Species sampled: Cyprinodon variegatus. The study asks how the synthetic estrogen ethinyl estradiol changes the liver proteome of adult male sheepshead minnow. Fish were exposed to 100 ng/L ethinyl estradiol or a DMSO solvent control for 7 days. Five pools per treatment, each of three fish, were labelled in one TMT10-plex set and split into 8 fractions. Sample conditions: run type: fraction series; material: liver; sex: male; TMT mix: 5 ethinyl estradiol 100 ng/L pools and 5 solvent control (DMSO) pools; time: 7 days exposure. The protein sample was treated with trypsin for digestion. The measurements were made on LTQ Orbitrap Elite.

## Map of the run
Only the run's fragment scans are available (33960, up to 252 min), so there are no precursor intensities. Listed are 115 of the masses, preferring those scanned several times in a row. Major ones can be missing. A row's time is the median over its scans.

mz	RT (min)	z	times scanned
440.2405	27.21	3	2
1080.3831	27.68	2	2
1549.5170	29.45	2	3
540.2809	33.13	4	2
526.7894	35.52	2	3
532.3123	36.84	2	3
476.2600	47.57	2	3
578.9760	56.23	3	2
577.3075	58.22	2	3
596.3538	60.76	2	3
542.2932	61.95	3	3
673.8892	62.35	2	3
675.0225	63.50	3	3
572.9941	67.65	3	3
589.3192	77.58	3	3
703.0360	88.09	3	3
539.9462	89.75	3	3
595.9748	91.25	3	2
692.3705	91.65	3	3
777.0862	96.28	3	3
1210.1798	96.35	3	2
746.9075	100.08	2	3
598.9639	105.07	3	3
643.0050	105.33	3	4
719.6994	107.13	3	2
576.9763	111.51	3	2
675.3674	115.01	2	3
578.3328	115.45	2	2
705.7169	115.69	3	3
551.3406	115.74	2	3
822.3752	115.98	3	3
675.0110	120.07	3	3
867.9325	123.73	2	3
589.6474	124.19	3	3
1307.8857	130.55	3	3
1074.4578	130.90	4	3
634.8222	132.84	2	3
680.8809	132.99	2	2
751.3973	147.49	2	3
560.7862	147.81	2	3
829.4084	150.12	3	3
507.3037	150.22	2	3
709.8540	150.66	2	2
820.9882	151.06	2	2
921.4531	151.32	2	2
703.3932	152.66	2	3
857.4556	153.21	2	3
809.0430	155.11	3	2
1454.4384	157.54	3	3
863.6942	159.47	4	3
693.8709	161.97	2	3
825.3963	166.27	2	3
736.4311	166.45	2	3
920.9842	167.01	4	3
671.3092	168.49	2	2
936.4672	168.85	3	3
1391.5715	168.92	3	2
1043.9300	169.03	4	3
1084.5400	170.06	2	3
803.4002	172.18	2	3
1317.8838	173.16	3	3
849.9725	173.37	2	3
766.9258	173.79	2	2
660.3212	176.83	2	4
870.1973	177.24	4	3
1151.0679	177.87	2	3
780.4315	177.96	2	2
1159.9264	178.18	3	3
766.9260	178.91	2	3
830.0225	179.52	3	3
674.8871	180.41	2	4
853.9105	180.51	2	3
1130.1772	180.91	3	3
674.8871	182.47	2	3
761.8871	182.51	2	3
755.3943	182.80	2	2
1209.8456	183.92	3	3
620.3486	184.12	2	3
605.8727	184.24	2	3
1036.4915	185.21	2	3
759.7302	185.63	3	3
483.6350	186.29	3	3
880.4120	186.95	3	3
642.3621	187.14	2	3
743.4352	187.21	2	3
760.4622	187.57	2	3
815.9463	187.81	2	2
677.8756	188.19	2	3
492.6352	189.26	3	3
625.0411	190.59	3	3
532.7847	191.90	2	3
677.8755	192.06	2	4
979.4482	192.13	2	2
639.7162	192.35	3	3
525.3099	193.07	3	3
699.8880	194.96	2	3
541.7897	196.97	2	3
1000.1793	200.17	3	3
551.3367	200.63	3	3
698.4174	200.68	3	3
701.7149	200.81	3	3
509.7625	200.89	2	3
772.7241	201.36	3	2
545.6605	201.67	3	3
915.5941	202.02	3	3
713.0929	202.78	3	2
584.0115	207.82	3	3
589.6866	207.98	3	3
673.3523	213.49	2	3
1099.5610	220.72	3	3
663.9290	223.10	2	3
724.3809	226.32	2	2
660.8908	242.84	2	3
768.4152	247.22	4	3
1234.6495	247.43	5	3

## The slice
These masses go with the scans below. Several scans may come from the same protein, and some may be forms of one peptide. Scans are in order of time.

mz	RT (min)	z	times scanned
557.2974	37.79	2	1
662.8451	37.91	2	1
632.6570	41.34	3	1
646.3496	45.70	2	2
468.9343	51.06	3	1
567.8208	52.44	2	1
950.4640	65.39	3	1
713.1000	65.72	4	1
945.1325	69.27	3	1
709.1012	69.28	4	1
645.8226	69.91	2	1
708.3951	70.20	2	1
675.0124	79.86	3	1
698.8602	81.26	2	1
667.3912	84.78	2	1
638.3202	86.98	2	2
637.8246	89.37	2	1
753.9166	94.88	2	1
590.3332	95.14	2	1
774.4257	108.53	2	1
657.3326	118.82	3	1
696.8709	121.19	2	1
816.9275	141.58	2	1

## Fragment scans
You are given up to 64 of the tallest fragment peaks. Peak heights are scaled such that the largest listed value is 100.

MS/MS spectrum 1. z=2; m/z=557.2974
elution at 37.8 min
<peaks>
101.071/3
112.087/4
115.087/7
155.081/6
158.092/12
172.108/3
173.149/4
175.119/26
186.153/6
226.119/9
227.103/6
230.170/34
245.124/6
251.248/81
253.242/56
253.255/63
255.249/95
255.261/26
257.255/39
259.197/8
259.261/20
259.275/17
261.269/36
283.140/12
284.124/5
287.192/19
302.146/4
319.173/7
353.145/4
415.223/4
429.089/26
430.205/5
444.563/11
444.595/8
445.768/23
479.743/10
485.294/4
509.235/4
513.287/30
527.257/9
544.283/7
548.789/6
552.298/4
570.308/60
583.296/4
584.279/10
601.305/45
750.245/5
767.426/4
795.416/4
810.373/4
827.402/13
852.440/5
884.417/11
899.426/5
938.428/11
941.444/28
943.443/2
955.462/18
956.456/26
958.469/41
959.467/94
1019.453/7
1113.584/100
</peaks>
Peptide call: [+229.1629]-GPEGPQGSR 99%
Fragment ions: 101.071 = imm(Q); 112.087 = imm(R-NH3); 158.092 = y1-NH3; 175.119 = y1; 230.170 = intact tag; 245.124 = y2-NH3; 259.197 = a1; 283.140 = internal GPQ; 284.124 = internal PEG; 287.192 = b1; 302.146 = y3-NH3; 319.173 = y3; 430.205 = y4-NH3; 485.294 = a3; 509.235 = internal PEGPQ; 513.287 = b3; 527.257 = y5-NH3; 544.283 = y5; 552.298 = b4-H2O; 570.308 = b4; 583.296 = y6-H2O; 584.279 = y6-NH3; 601.305 = y6; 767.426 = a6; 795.416 = b6; 810.373 = y8-NH3; 827.402 = y8; 852.440 = b7; 1113.584 = parent

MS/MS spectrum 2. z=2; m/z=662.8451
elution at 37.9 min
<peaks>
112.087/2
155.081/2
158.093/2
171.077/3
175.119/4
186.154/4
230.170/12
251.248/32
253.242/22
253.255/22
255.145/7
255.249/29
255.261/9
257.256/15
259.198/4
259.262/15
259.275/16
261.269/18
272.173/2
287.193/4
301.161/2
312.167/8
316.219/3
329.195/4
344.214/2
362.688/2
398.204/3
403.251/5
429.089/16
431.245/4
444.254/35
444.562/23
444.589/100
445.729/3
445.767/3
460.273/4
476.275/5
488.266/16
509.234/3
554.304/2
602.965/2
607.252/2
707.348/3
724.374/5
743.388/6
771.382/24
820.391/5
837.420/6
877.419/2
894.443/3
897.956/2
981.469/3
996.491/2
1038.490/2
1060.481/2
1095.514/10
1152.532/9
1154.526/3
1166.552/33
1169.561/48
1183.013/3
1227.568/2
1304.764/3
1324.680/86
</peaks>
Peptide call: [+229.1629]-GGSGP[+15.9949]P[+15.9949]GPQGPR 75%
Fragment ions: 112.087 = imm(R-NH3); 158.093 = y1-NH3; 175.119 = y1; 230.170 = intact tag; 255.145 = y2-NH3; 259.198 = a1; 272.173 = y2; 287.193 = b1; 312.167 = y3-NH3; 316.219 = a2; 329.195 = y3; 344.214 = b2; 362.688 = y7++; 403.251 = a3; 431.245 = b3; 460.273 = a4; 488.266 = b4; 554.304 = y5; 707.348 = y7-NH3; 724.374 = y7; 743.388 = a7; 771.382 = b7; 820.391 = y8-NH3; 837.420 = y8; 877.419 = y9-NH3; 894.443 = y9; 981.469 = y10; 996.491 = b9; 1038.490 = y11; 1324.680 = parent

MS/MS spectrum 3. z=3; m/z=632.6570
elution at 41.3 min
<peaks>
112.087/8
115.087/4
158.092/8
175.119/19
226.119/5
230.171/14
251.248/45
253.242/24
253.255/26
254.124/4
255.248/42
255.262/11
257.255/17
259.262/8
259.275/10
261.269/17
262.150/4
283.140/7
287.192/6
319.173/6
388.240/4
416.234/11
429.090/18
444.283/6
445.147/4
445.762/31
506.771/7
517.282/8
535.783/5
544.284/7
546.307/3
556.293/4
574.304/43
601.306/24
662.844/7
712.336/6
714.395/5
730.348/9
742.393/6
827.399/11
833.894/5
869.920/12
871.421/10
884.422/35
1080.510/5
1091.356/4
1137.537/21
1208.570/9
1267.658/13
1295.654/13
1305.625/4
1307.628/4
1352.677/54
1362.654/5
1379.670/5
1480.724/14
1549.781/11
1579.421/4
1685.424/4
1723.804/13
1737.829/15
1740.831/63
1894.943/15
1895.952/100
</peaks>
Against scan 1, this peptide measures about 782.37 Da heavier. Recurring here: scan 1's b1, y1, y3, y5, y6 and y8. Moved by the same mass: scan 1's b3 to 1295.654 (b12 here), b4 to 1352.677 (b13 here).
Peptide call: [+229.1629]-GETGPAGGRGPEGPQGSR 99%
Fragment ions: 112.087 = imm(R-NH3); 158.092 = y1-NH3; 175.119 = y1; 226.119 = internal GPA; 230.171 = intact tag; 262.150 = y2; 283.140 = internal GPQ; 287.192 = b1; 319.173 = y3; 388.240 = a2; 416.234 = b2; 506.771 = b9++; 517.282 = b3; 544.284 = y5; 546.307 = a4; 556.293 = b4-H2O; 574.304 = b4; 601.306 = y6; 712.336 = y7-H2O; 714.395 = a6; 730.348 = y7; 742.393 = b6; 827.399 = y8; 884.422 = y9; 1080.510 = y11-NH3; 1137.537 = y12-NH3; 1208.570 = y13-NH3; 1267.658 = a12; 1295.654 = b12; 1305.625 = y14-NH3; 1352.677 = b13; 1362.654 = y15-NH3; 1379.670 = y15; 1480.724 = y16; 1895.952 = parent

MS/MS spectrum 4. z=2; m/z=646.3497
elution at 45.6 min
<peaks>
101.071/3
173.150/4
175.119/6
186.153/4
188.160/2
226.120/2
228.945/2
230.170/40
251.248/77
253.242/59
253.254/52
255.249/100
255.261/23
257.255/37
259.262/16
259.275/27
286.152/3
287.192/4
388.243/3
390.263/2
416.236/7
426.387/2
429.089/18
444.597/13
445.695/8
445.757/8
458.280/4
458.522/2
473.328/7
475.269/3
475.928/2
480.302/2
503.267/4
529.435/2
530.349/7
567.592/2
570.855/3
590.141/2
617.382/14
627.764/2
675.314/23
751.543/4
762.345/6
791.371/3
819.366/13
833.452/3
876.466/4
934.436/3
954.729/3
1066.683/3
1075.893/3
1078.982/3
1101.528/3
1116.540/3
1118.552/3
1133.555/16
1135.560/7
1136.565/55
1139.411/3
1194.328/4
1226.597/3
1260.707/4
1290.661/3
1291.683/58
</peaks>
Peptide call: [+229.1629]-GESGDSGPK[+229.1629] 90%
Fragment ions: 230.170 = intact tag; 287.192 = b1; 388.243 = a2; 416.236 = b2; 473.328 = y2; 475.269 = a3; 503.267 = b3; 530.349 = y3; 617.382 = y4; 675.314 = b5; 762.345 = b6; 791.371 = a7; 819.366 = b7; 876.466 = y7; 1291.683 = parent

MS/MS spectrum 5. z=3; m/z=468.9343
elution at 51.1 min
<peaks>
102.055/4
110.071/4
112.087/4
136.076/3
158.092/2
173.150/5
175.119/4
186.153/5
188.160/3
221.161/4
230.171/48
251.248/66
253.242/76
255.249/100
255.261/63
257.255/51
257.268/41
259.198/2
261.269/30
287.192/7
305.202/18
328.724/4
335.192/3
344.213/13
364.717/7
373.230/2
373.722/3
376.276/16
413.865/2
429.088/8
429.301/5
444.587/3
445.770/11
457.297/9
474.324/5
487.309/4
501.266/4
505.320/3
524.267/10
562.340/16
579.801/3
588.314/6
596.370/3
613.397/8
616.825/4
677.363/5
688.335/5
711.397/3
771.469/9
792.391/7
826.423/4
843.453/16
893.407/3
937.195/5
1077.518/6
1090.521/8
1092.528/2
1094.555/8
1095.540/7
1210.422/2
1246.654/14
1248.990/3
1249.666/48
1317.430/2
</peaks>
Peptide call: [+229.1629]-NLRDDGEK[+229.1629] 90%
Fragment ions: 102.055 = imm(E); 112.087 = imm(R-NH3); 230.171 = intact tag; 344.213 = b1; 364.717 = b4++; 376.276 = y1; 429.301 = a2; 457.297 = b2; 487.309 = y2-H2O; 505.320 = y2; 562.340 = y3; 596.370 = b3-NH3; 613.397 = b3; 677.363 = y4; 711.397 = b4-NH3; 792.391 = y5; 826.423 = b5-NH3; 843.453 = b5

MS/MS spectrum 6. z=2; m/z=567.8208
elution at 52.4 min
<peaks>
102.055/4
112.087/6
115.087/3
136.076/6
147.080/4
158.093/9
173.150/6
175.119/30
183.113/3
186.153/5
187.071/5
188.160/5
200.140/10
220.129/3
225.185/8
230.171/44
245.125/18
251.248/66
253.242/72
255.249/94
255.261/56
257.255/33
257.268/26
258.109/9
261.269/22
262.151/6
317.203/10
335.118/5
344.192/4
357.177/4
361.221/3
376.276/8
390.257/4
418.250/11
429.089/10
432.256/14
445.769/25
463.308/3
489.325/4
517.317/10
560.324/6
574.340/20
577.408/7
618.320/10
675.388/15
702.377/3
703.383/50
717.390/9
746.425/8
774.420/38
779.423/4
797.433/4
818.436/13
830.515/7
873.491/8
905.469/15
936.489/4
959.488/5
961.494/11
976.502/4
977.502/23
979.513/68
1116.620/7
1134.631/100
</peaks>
Peptide call: [+229.1629]-STVGEAVSR 99%
Fragment ions: 102.055 = imm(E); 112.087 = imm(R-NH3); 158.093 = y1-NH3; 175.119 = y1; 230.171 = intact tag; 245.125 = y2-NH3; 258.109 = internal GEA; 262.151 = y2; 317.203 = b1; 344.192 = y3-NH3; 357.177 = internal VGEA; 361.221 = y3; 390.257 = a2; 418.250 = b2; 432.256 = y4; 489.325 = a3; 517.317 = b3; 574.340 = b4; 618.320 = y6; 675.388 = a5; 703.383 = b5; 717.390 = y7; 746.425 = a6; 774.420 = b6; 818.436 = y8; 873.491 = b7; 1134.631 = parent

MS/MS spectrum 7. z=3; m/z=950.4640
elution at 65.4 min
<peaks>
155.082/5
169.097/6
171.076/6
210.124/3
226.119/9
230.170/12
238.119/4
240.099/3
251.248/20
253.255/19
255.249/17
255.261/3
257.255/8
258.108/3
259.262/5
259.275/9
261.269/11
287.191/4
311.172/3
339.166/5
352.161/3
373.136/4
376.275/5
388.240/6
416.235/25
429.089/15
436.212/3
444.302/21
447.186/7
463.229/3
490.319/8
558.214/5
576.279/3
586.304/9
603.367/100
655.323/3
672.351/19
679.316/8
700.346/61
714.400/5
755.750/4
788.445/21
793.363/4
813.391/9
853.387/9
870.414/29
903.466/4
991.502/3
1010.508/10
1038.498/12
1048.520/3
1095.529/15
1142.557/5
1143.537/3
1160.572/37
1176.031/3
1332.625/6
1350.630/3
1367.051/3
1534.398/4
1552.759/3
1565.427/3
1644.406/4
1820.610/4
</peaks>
Peptide call: [+229.1629]-GEP[+15.9949]GNP[+15.9949]GPAGPTGPAGNP[+15.9949]GSDGQP[+15.9949]GGK[+229.1629] 75%
Fragment ions: 155.082 = internal GP; 169.097 = internal PA; 171.076 = internal P[+15.9949]G; 226.119 = internal GPA; 230.170 = intact tag; 240.099 = internal P[+15.9949]GS-H2O; 258.108 = internal P[+15.9949]GS; 287.191 = b1; 339.166 = internal P[+15.9949]GPA; 373.136 = internal P[+15.9949]GSD; 376.275 = y1; 388.240 = a2; 416.235 = b2; 490.319 = y3; 558.214 = internal P[+15.9949]GSDGQ; 586.304 = b4; 603.367 = y4; 672.351 = a5; 700.346 = b5; 714.400 = y5-NH3; 788.445 = y6; 813.391 = b6; 853.387 = b7-NH3; 870.414 = b7; 903.466 = y7; 1010.508 = a9; 1038.498 = b9; 1095.529 = b10; 1142.557 = y10-H2O; 1143.537 = y10-NH3; 1160.572 = y10; 1332.625 = b13-H2O; 1350.630 = b13

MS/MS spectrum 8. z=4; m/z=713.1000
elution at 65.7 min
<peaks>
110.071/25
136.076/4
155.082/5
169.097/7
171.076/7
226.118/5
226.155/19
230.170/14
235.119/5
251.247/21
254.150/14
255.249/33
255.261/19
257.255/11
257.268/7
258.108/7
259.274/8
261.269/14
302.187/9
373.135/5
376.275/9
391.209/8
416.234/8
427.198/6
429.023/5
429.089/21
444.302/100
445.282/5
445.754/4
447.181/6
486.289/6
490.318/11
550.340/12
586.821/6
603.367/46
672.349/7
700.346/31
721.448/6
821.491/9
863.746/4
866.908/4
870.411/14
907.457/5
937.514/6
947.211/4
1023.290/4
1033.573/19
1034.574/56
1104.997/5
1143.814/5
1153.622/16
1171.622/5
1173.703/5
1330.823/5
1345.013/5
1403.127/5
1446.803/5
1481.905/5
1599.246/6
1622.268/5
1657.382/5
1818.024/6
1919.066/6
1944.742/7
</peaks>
Peptide call: [+229.1629]-GEP[+15.9949]GNP[+15.9949]GPAGPTGPAGNP[+15.9949]GSDGQP[+15.9949]GGK[+229.1629] 30%
Fragment ions: 230.170 = intact tag; 302.187 = y4++; 376.275 = y1; 416.234 = b2; 490.318 = y3; 603.367 = y4; 672.349 = a5; 700.346 = b5; 870.411 = b7

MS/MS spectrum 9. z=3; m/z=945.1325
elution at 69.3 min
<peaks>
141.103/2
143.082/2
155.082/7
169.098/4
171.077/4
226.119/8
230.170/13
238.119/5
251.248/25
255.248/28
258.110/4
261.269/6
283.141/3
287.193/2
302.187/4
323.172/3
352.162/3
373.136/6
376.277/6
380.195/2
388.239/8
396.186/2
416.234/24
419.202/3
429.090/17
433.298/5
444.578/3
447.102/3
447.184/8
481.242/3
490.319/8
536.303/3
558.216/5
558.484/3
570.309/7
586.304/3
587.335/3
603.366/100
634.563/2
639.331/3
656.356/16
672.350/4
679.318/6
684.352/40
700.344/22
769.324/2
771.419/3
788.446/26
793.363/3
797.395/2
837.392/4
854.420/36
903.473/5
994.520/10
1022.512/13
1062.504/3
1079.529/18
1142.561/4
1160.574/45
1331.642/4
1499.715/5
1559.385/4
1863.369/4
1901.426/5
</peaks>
Peptide call: [+229.1629]-GEPGNP[+15.9949]GPAGPTGPAGNP[+15.9949]GSDGQP[+15.9949]GGK[+229.1629] 65%; else [+229.1629]-GEP[+15.9949]GNPGPAGPTGPAGNP[+15.9949]GSDGQP[+15.9949]GGK[+229.1629] 10%
The doubt is over which residue is modified.
Fragment ions for the first candidate: 141.103 = internal PA-CO; 143.082 = internal P[+15.9949]G-CO; 155.082 = internal PG; 169.098 = internal PA; 171.077 = internal P[+15.9949]G; 226.119 = internal GPA; 230.170 = intact tag; 258.110 = internal P[+15.9949]GS; 283.141 = internal GPAG; 287.193 = b1; 302.187 = y4++; 323.172 = internal PAGP; 373.136 = internal P[+15.9949]GSD; 376.277 = y1; 388.239 = a2; 396.186 = internal P[+15.9949]GPAG; 416.234 = b2; 433.298 = y2; 481.242 = internal PAGPTG; 490.319 = y3; 558.216 = internal P[+15.9949]GSDGQ; 570.309 = b4; 603.366 = y4; 656.356 = a5; 684.352 = b5; 771.419 = y6-NH3; 788.446 = y6; 797.395 = b6; 837.392 = b7-NH3; 854.420 = b7; 903.473 = y7; 994.520 = a9; 1022.512 = b9; 1062.504 = b10-NH3; 1079.529 = b10; 1142.561 = y10-H2O; 1160.574 = y10; 1331.642 = y12

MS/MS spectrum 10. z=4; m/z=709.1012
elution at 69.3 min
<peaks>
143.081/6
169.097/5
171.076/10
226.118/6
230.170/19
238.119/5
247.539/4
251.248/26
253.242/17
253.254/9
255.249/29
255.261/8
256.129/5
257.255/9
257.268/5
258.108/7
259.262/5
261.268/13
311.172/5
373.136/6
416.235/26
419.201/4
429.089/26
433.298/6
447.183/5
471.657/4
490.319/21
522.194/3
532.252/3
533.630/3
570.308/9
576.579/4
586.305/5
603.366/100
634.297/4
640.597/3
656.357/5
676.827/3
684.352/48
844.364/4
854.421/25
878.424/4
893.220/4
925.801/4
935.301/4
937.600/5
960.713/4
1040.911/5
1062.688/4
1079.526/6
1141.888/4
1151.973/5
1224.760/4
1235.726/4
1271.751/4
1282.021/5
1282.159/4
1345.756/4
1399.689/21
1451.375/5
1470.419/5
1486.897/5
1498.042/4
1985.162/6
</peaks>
Peptide call: [+229.1629]-GEPGNP[+15.9949]GPAGPTGPAGNP[+15.9949]GSDGQP[+15.9949]GGK[+229.1629] 35%
Fragment ions: 226.118 = internal GPA; 230.170 = intact tag; 238.119 = internal GPT-H2O; 256.129 = internal GPT; 258.108 = internal P[+15.9949]GS; 373.136 = internal P[+15.9949]GSD; 416.235 = b2; 433.298 = y2; 490.319 = y3; 570.308 = b4; 603.366 = y4; 656.357 = a5; 684.352 = b5; 854.421 = b7; 1079.526 = b10

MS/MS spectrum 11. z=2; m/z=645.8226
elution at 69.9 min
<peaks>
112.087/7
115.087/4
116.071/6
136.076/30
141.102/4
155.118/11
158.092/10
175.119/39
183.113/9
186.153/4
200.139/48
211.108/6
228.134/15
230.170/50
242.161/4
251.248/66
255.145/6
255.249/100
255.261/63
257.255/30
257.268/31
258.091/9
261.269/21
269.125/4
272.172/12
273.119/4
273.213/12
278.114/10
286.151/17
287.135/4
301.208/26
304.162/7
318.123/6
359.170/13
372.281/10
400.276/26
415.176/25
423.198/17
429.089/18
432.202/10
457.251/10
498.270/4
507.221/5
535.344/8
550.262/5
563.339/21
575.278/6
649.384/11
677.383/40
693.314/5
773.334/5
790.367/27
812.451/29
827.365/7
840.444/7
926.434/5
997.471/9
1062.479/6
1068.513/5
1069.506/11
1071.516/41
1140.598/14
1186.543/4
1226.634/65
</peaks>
Peptide call: [+229.1629]-AVYNYM[+15.9949]ER 99%
Fragment ions: 112.087 = imm(R-NH3); 136.076 = imm(Y); 158.092 = y1-NH3; 175.119 = y1; 230.170 = intact tag; 273.213 = a1; 286.151 = y2-H2O; 287.135 = y2-NH3; 301.208 = b1; 304.162 = y2; 372.281 = a2; 400.276 = b2; 535.344 = a3; 550.262 = y4-CH4SO; 563.339 = b3; 649.384 = a4; 677.383 = b4; 812.451 = a5; 827.365 = y6-CH4SO; 840.444 = b5; 926.434 = y7-CH4SO

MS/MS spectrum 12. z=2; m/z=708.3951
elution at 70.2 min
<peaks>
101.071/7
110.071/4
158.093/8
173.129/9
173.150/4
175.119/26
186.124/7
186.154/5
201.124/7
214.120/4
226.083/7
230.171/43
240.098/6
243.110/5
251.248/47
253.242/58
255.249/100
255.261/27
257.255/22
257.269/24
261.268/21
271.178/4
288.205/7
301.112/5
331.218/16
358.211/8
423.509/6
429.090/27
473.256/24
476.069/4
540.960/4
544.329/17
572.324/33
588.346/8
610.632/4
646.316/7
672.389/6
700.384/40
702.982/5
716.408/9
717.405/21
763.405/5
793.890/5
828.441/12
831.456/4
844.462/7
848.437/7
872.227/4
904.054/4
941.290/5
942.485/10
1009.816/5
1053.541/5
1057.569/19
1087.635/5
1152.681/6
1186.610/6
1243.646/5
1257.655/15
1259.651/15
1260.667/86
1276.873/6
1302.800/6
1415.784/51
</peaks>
Peptide call: [+229.1629]-ENVQQNVSLR 99%
Fragment ions: 101.071 = imm(Q); 158.093 = y1-NH3; 175.119 = y1; 230.171 = intact tag; 271.178 = y2-NH3; 288.205 = y2; 331.218 = a1; 358.211 = y3-NH3; 473.256 = b2; 544.329 = a3; 572.324 = b3; 588.346 = y5; 672.389 = a4; 700.384 = b4; 716.408 = y6; 828.441 = b5; 844.462 = y7; 942.485 = b6; 1057.569 = y9; 1415.784 = parent

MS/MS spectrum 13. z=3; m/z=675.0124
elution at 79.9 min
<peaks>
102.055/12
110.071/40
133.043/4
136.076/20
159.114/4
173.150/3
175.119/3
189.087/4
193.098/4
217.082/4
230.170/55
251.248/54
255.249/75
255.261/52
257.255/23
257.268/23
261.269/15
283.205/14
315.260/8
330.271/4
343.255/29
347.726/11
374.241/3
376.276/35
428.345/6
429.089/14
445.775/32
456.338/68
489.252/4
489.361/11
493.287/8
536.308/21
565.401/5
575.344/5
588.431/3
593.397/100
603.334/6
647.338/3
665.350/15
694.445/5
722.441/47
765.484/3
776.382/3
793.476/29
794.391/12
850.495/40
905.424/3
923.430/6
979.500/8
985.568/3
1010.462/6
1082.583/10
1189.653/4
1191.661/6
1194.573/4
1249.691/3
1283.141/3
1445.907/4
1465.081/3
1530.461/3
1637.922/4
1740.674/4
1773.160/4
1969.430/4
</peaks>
Peptide call: [+229.1629]-IIHEAGYSEEEC[+57.0215]K[+229.1629] 99%
Fragment ions: 102.055 = imm(E); 110.071 = imm(H); 133.043 = imm(C(cam)); 136.076 = imm(Y); 189.087 = internal SE-CO; 217.082 = internal SE; 230.170 = intact tag; 315.260 = a1; 343.255 = b1; 376.276 = y1; 428.345 = a2; 456.338 = b2; 536.308 = y2; 565.401 = a3; 593.397 = b3; 647.338 = y3-H2O; 665.350 = y3; 694.445 = a4; 722.441 = b4; 765.484 = a5; 776.382 = y4-H2O; 793.476 = b5; 794.391 = y4; 850.495 = b6; 905.424 = y5-H2O; 923.430 = y5; 1010.462 = y6; 1082.583 = b8-H2O

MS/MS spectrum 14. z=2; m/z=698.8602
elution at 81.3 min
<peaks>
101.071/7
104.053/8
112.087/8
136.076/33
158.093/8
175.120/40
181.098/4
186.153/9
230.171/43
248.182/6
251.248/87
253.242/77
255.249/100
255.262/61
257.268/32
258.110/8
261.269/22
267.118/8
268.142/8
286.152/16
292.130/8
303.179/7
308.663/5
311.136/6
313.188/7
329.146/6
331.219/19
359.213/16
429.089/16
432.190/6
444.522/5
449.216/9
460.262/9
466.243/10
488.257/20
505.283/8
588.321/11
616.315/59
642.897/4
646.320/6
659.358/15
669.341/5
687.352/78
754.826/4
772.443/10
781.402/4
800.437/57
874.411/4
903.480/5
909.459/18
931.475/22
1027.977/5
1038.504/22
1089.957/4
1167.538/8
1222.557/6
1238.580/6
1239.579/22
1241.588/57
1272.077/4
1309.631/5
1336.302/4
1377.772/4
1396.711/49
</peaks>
Peptide call: [+229.1629]-EEQALMYQR 99%
Fragment ions: 101.071 = imm(Q); 104.053 = imm(M); 112.087 = imm(R-NH3); 136.076 = imm(Y); 158.093 = y1-NH3; 175.120 = y1; 230.171 = intact tag; 286.152 = y2-NH3; 303.179 = y2; 311.136 = internal EQA-H2O; 313.188 = internal QAL; 329.146 = internal EQA; 331.219 = a1; 359.213 = b1; 449.216 = y3-NH3; 460.262 = a2; 466.243 = y3; 488.257 = b2; 588.321 = a3; 616.315 = b3; 659.358 = a4; 669.341 = b4-H2O; 687.352 = b4; 772.443 = a5; 781.402 = y6; 800.437 = b5; 903.480 = a6; 909.459 = y7; 931.475 = b6; 1038.504 = y8; 1396.711 = parent

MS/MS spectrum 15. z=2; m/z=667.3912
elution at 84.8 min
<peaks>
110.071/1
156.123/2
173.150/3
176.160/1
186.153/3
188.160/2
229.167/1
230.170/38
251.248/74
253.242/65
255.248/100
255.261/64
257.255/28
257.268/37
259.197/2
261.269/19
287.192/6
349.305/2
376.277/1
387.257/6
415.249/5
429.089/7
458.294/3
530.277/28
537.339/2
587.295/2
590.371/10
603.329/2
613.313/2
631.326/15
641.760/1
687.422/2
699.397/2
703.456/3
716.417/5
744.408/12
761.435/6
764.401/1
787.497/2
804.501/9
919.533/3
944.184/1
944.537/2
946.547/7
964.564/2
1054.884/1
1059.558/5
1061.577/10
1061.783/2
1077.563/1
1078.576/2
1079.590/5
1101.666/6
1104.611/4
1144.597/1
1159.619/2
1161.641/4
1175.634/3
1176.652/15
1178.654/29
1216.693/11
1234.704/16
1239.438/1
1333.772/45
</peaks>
Peptide call: [+229.1629]-GQDTLK[+229.1629]DV 99%
Fragment ions: 230.170 = intact tag; 259.197 = a1; 287.192 = b1; 387.257 = a2; 415.249 = b2; 530.277 = b3; 590.371 = y3; 603.329 = a4; 613.313 = b4-H2O; 631.326 = b4; 703.456 = y4; 716.417 = a5; 744.408 = b5; 804.501 = y5; 919.533 = y6; 1101.666 = b6; 1216.693 = b7; 1333.772 = parent

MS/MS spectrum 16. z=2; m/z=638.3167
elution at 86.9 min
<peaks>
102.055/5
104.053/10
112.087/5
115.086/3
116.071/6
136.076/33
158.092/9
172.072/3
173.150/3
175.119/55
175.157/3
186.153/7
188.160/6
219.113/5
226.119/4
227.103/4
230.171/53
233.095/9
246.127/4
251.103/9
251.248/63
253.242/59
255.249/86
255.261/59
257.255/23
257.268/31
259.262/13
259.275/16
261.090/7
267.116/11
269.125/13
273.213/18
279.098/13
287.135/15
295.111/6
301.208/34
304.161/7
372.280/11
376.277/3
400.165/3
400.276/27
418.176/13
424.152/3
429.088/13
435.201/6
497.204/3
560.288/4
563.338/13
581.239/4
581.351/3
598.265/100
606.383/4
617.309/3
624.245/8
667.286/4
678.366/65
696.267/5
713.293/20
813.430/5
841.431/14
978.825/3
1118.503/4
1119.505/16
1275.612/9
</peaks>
Relative to scan 11, the neutral mass is about 15.01 Da lighter. Recurring here: scan 11's b1, b2, b3, y1 and y2.
Peptide call: [+229.1629]-AVYN[+0.9840]YMER 99%
Fragment ions: 102.055 = imm(E); 104.053 = imm(M); 112.087 = imm(R-NH3); 136.076 = imm(Y); 158.092 = y1-NH3; 175.119 = y1; 230.171 = intact tag; 233.095 = internal ME-CO; 251.103 = internal YN[+0.9840]-CO; 261.090 = internal ME; 267.116 = internal YM-CO; 273.213 = a1; 279.098 = internal YN[+0.9840]; 287.135 = y2-NH3; 295.111 = internal YM; 301.208 = b1; 304.161 = y2; 372.280 = a2; 400.276 = b2; 418.176 = y3-NH3; 424.152 = internal YME; 435.201 = y3; 563.338 = b3; 581.239 = y4-NH3; 598.265 = y4; 678.366 = b4; 696.267 = y5-NH3; 713.293 = y5; 813.430 = a5; 841.431 = b5

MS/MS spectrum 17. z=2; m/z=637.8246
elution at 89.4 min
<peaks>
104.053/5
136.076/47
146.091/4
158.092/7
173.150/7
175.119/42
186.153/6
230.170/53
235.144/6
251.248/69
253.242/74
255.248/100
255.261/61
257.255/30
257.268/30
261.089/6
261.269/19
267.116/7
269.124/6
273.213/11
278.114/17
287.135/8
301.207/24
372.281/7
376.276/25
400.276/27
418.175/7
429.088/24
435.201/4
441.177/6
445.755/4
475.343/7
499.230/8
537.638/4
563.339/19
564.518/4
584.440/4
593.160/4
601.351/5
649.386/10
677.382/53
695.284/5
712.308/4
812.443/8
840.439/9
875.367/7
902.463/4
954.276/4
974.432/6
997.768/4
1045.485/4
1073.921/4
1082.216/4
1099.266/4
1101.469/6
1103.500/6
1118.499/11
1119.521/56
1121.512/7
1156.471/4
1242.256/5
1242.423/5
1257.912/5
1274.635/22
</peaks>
Against scan 16, this peptide measures about 0.98 Da lighter. Recurring here: scan 16's b1, b2, b3, y1 and y3. Shifted by that mass: that scan's b4 to 677.382, b5 to 840.439, y5 to 712.308.
Peptide call: [+229.1629]-AVYNYMER 99%
Fragment ions: 104.053 = imm(M); 136.076 = imm(Y); 158.092 = y1-NH3; 175.119 = y1; 230.170 = intact tag; 273.213 = a1; 287.135 = y2-NH3; 301.207 = b1; 372.281 = a2; 400.276 = b2; 418.175 = y3-NH3; 435.201 = y3; 441.177 = internal YNY; 563.339 = b3; 649.386 = a4; 677.382 = b4; 695.284 = y5-NH3; 712.308 = y5; 840.439 = b5; 875.367 = y6; 974.432 = y7; 1274.635 = parent

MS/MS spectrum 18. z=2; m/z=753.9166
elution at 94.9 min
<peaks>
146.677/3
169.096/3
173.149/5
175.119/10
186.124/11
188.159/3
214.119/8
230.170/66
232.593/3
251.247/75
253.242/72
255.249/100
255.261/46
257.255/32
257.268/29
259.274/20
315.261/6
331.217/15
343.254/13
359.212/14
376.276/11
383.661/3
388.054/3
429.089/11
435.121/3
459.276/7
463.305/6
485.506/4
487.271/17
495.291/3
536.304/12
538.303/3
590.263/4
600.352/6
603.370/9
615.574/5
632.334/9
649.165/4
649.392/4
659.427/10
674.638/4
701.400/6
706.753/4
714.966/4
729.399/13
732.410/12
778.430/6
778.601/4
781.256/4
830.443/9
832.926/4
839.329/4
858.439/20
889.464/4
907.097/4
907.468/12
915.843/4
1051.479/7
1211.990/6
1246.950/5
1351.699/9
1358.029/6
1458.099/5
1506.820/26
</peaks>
Peptide call: [+229.1629]-EQLEEIC[+57.0215]K[+229.1629] 95%
Fragment ions: 230.170 = intact tag; 331.217 = a1; 359.212 = b1; 376.276 = y1; 459.276 = a2; 487.271 = b2; 536.304 = y2; 600.352 = b3; 649.392 = y3; 701.400 = a4; 729.399 = b4; 778.430 = y4; 830.443 = a5; 858.439 = b5; 889.464 = y5-H2O; 907.468 = y5; 1506.820 = parent

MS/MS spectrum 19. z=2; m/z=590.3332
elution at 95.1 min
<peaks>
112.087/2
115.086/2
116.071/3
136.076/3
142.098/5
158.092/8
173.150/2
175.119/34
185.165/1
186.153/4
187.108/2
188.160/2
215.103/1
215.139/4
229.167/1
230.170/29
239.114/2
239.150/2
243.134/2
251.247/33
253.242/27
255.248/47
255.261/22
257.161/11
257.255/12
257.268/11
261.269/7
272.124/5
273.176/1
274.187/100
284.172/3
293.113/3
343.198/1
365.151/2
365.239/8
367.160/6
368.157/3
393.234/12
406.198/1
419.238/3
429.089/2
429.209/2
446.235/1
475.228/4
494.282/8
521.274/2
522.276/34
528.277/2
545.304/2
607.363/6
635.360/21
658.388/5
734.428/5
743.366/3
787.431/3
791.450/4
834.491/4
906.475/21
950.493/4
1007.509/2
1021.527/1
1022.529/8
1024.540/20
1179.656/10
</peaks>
Peptide call: [+229.1629]-YEIVGDVR 99%
Fragment ions: 112.087 = imm(R-NH3); 136.076 = imm(Y); 158.092 = y1-NH3; 175.119 = y1; 187.108 = internal DV-CO; 215.103 = internal DV; 215.139 = internal EI-CO; 230.170 = intact tag; 243.134 = internal EI; 257.161 = y2-NH3; 272.124 = internal VGD; 274.187 = y2; 365.239 = a1; 393.234 = b1; 429.209 = y4-NH3; 446.235 = y4; 494.282 = a2; 522.276 = b2; 528.277 = y5-NH3; 545.304 = y5; 607.363 = a3; 635.360 = b3; 658.388 = y6; 734.428 = b4; 787.431 = y7; 791.450 = b5; 906.475 = b6; 1179.656 = parent

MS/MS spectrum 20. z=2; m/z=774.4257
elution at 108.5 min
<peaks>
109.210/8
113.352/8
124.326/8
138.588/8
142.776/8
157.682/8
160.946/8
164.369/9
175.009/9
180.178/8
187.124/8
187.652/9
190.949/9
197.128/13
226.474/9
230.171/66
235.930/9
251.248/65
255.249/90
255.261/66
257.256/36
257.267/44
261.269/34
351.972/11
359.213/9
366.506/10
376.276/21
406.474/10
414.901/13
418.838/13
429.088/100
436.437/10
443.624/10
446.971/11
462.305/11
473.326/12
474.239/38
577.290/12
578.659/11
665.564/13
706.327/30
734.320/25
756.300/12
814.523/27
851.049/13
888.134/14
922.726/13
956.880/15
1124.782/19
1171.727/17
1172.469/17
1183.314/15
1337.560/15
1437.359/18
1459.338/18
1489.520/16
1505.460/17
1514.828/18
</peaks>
Peptide call: [+229.1629]-EDMEPVLEK[+229.1629] 40%
Fragment ions: 230.171 = intact tag; 359.213 = b1; 376.276 = y1; 474.239 = b2; 577.290 = a3; 706.327 = a4; 734.320 = b4; 814.523 = y5

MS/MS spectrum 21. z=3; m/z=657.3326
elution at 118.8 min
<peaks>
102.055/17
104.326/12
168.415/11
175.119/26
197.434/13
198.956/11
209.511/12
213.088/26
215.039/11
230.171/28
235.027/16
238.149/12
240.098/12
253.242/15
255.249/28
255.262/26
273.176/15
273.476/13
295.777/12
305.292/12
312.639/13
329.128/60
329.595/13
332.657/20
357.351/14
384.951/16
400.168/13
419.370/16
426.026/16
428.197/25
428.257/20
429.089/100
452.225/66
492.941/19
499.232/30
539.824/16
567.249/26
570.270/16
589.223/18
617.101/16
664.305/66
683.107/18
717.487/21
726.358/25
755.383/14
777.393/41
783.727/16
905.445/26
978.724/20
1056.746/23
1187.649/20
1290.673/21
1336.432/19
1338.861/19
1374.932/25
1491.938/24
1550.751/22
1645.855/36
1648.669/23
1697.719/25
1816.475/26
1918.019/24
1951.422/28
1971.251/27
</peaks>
Peptide call: C[+57.0215]PAVAAVGPIEQLPDYNR 99%
Fragment ions: 102.055 = imm(E); 175.119 = y1; 329.128 = b3; 332.657 = y5++; 428.197 = b4; 452.225 = y3; 499.232 = b5; 567.249 = y4; 570.270 = b6; 664.305 = y5; 726.358 = b8; 777.393 = y6; 905.445 = y7

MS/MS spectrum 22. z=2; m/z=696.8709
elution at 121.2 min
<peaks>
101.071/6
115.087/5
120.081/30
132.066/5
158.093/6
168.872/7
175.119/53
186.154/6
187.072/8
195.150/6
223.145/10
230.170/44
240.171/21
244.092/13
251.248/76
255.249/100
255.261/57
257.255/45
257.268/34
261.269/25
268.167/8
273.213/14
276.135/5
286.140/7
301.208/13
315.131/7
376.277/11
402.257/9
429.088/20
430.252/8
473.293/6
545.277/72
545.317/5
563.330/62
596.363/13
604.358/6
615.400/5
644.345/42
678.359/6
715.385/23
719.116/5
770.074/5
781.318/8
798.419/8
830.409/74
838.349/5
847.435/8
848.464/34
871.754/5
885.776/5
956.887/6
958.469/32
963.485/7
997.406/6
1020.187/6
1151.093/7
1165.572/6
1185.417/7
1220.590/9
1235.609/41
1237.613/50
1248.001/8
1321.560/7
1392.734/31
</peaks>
Peptide call: [+229.1629]-AEDVADQFLR 99%
Fragment ions: 101.071 = imm(Q); 120.081 = imm(F); 158.093 = y1-NH3; 175.119 = y1; 230.170 = intact tag; 273.213 = a1; 286.140 = internal DVA; 301.208 = b1; 315.131 = internal ADQ; 402.257 = a2; 430.252 = b2; 545.277 = b3; 545.317 = y4-H2O; 563.330 = y4; 644.345 = b4; 678.359 = y5; 715.385 = b5; 830.409 = b6; 848.464 = y7; 958.469 = b7; 963.485 = y8; 1392.734 = parent

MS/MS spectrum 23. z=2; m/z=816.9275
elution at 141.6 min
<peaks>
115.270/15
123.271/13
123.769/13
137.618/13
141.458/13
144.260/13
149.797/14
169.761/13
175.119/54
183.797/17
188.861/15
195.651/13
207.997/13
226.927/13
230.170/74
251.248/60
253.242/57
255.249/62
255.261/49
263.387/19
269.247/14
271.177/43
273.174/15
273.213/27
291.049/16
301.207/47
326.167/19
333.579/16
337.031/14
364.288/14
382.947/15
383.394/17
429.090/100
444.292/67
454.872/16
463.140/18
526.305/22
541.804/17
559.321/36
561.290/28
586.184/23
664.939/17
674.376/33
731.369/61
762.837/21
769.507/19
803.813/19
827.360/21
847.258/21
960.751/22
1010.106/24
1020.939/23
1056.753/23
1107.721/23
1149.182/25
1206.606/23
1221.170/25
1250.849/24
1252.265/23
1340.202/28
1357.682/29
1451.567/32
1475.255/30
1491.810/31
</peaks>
Peptide call: [+229.1629]-AMELLDGDDGVLR 99%
Fragment ions: 175.119 = y1; 230.170 = intact tag; 271.177 = y2-NH3; 273.213 = a1; 301.207 = b1; 444.292 = y4; 559.321 = y5; 561.290 = b3; 674.376 = b4; 731.369 = y7

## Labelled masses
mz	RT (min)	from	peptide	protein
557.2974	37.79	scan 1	[+229.1629]-GPEGPQGSR	Collagen, type I, alpha 1b (A0A3Q2E2Q0)
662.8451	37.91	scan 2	[+229.1629]-GGSGP[+15.9949]P[+15.9949]GPQGPR (uncertain)	Collagen, type I, alpha 1b (A0A3Q2E2Q0), if the peptide is right
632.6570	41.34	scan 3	[+229.1629]-GETGPAGGRGPEGPQGSR	Collagen, type I, alpha 1b (A0A3Q2E2Q0)
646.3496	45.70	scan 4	[+229.1629]-GESGDSGPK[+229.1629]	Collagen, type I, alpha 1b (A0A3Q2E2Q0)
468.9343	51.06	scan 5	[+229.1629]-NLRDDGEK[+229.1629]	Adenylate cyclase-inhibiting G alpha protein (A0A3Q2DL22)
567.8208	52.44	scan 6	[+229.1629]-STVGEAVSR	Copine-3 (A0A3Q2CA92)
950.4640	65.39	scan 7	[+229.1629]-GEP[+15.9949]GNP[+15.9949]GPAGPTGPAGNP[+15.9949]GSDGQP[+15.9949]GGK[+229.1629] (uncertain)	Collagen, type I, alpha 1b (A0A3Q2E2Q0), if the peptide is right
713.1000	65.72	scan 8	[+229.1629]-GEP[+15.9949]GNP[+15.9949]GPAGPTGPAGNP[+15.9949]GSDGQP[+15.9949]GGK[+229.1629] (only a guess)	Collagen, type I, alpha 1b (A0A3Q2E2Q0), if the peptide is right
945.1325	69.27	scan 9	[+229.1629]-GEPGNP[+15.9949]GPAGPTGPAGNP[+15.9949]GSDGQP[+15.9949]GGK[+229.1629] (uncertain)	Collagen, type I, alpha 1b (A0A3Q2E2Q0), if the peptide is right
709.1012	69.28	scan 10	[+229.1629]-GEPGNP[+15.9949]GPAGPTGPAGNP[+15.9949]GSDGQP[+15.9949]GGK[+229.1629] (only a guess)	Collagen, type I, alpha 1b (A0A3Q2E2Q0), if the peptide is right
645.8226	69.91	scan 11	[+229.1629]-AVYNYM[+15.9949]ER	Alanine--glyoxylate aminotransferase 2, mitochondrial (A0A3Q2D6X2)
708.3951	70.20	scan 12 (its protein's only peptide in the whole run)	[+229.1629]-ENVQQNVSLR	Adenylosuccinate synthetase (A0A3Q2FPR3) (rests on one peptide)
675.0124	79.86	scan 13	[+229.1629]-IIHEAGYSEEEC[+57.0215]K[+229.1629]	Adenylate cyclase-inhibiting G alpha protein (A0A3Q2DL22)
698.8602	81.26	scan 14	[+229.1629]-EEQALMYQR	Glutathione S-transferase rho (A0A3Q2D2X7)
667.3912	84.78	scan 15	[+229.1629]-GQDTLK[+229.1629]DV	Glutathione S-transferase rho (A0A3Q2D2X7)
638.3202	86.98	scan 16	[+229.1629]-AVYN[+0.9840]YMER	Alanine--glyoxylate aminotransferase 2, mitochondrial (A0A3Q2D6X2)
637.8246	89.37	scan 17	[+229.1629]-AVYNYMER	Alanine--glyoxylate aminotransferase 2, mitochondrial (A0A3Q2D6X2)
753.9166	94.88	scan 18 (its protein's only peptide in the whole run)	[+229.1629]-EQLEEIC[+57.0215]K[+229.1629]	Spliceosome associated factor 3, U4/U6 recycling protein (A0A3Q2DJ75) (rests on one peptide)
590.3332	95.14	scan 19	[+229.1629]-YEIVGDVR	Alanine--glyoxylate aminotransferase 2, mitochondrial (A0A3Q2D6X2)
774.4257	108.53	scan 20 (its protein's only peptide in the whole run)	[+229.1629]-EDMEPVLEK[+229.1629] (only a guess)	SRP receptor subunit alpha (A0A3Q2DDF1), if the peptide is right (rests on one peptide)
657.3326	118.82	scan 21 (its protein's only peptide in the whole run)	C[+57.0215]PAVAAVGPIEQLPDYNR	Mitochondrial-processing peptidase subunit beta (A0A3Q2CQY4) (rests on one peptide)
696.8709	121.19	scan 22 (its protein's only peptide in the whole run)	[+229.1629]-AEDVADQFLR	Surfeit locus protein 4 (A0A3Q2EBB8) (rests on one peptide)
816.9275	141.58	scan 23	[+229.1629]-AMELLDGDDGVLR	Copine-3 (A0A3Q2CA92)

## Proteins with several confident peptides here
- Scans 1, 3 and 4: 3 peptides of Collagen, type I, alpha 1b (A0A3Q2E2Q0). These scans cover residues 281-298 and 726-734 of its 1328 residues. Scans 2, 7, 8, 9 and 10 may belong here too.
- Scans 5 and 13: 2 peptides of Adenylate cyclase-inhibiting G alpha protein (A0A3Q2DL22). These scans cover residues 22-29 and 55-67 of its 354 residues.
- Scans 6 and 23: 2 peptides of Copine-3 (A0A3Q2CA92). These scans cover residues 491-512 of its 563 residues.
- Scans 11, 16, 17 and 19: 2 peptides of Alanine--glyoxylate aminotransferase 2, mitochondrial (A0A3Q2D6X2). These scans cover residues 430-437 and 509-516 of its 517 residues.
- Scans 14 and 15: 2 peptides of Glutathione S-transferase rho (A0A3Q2D2X7). These scans cover residues 94-102 and 219-226 of its 226 residues.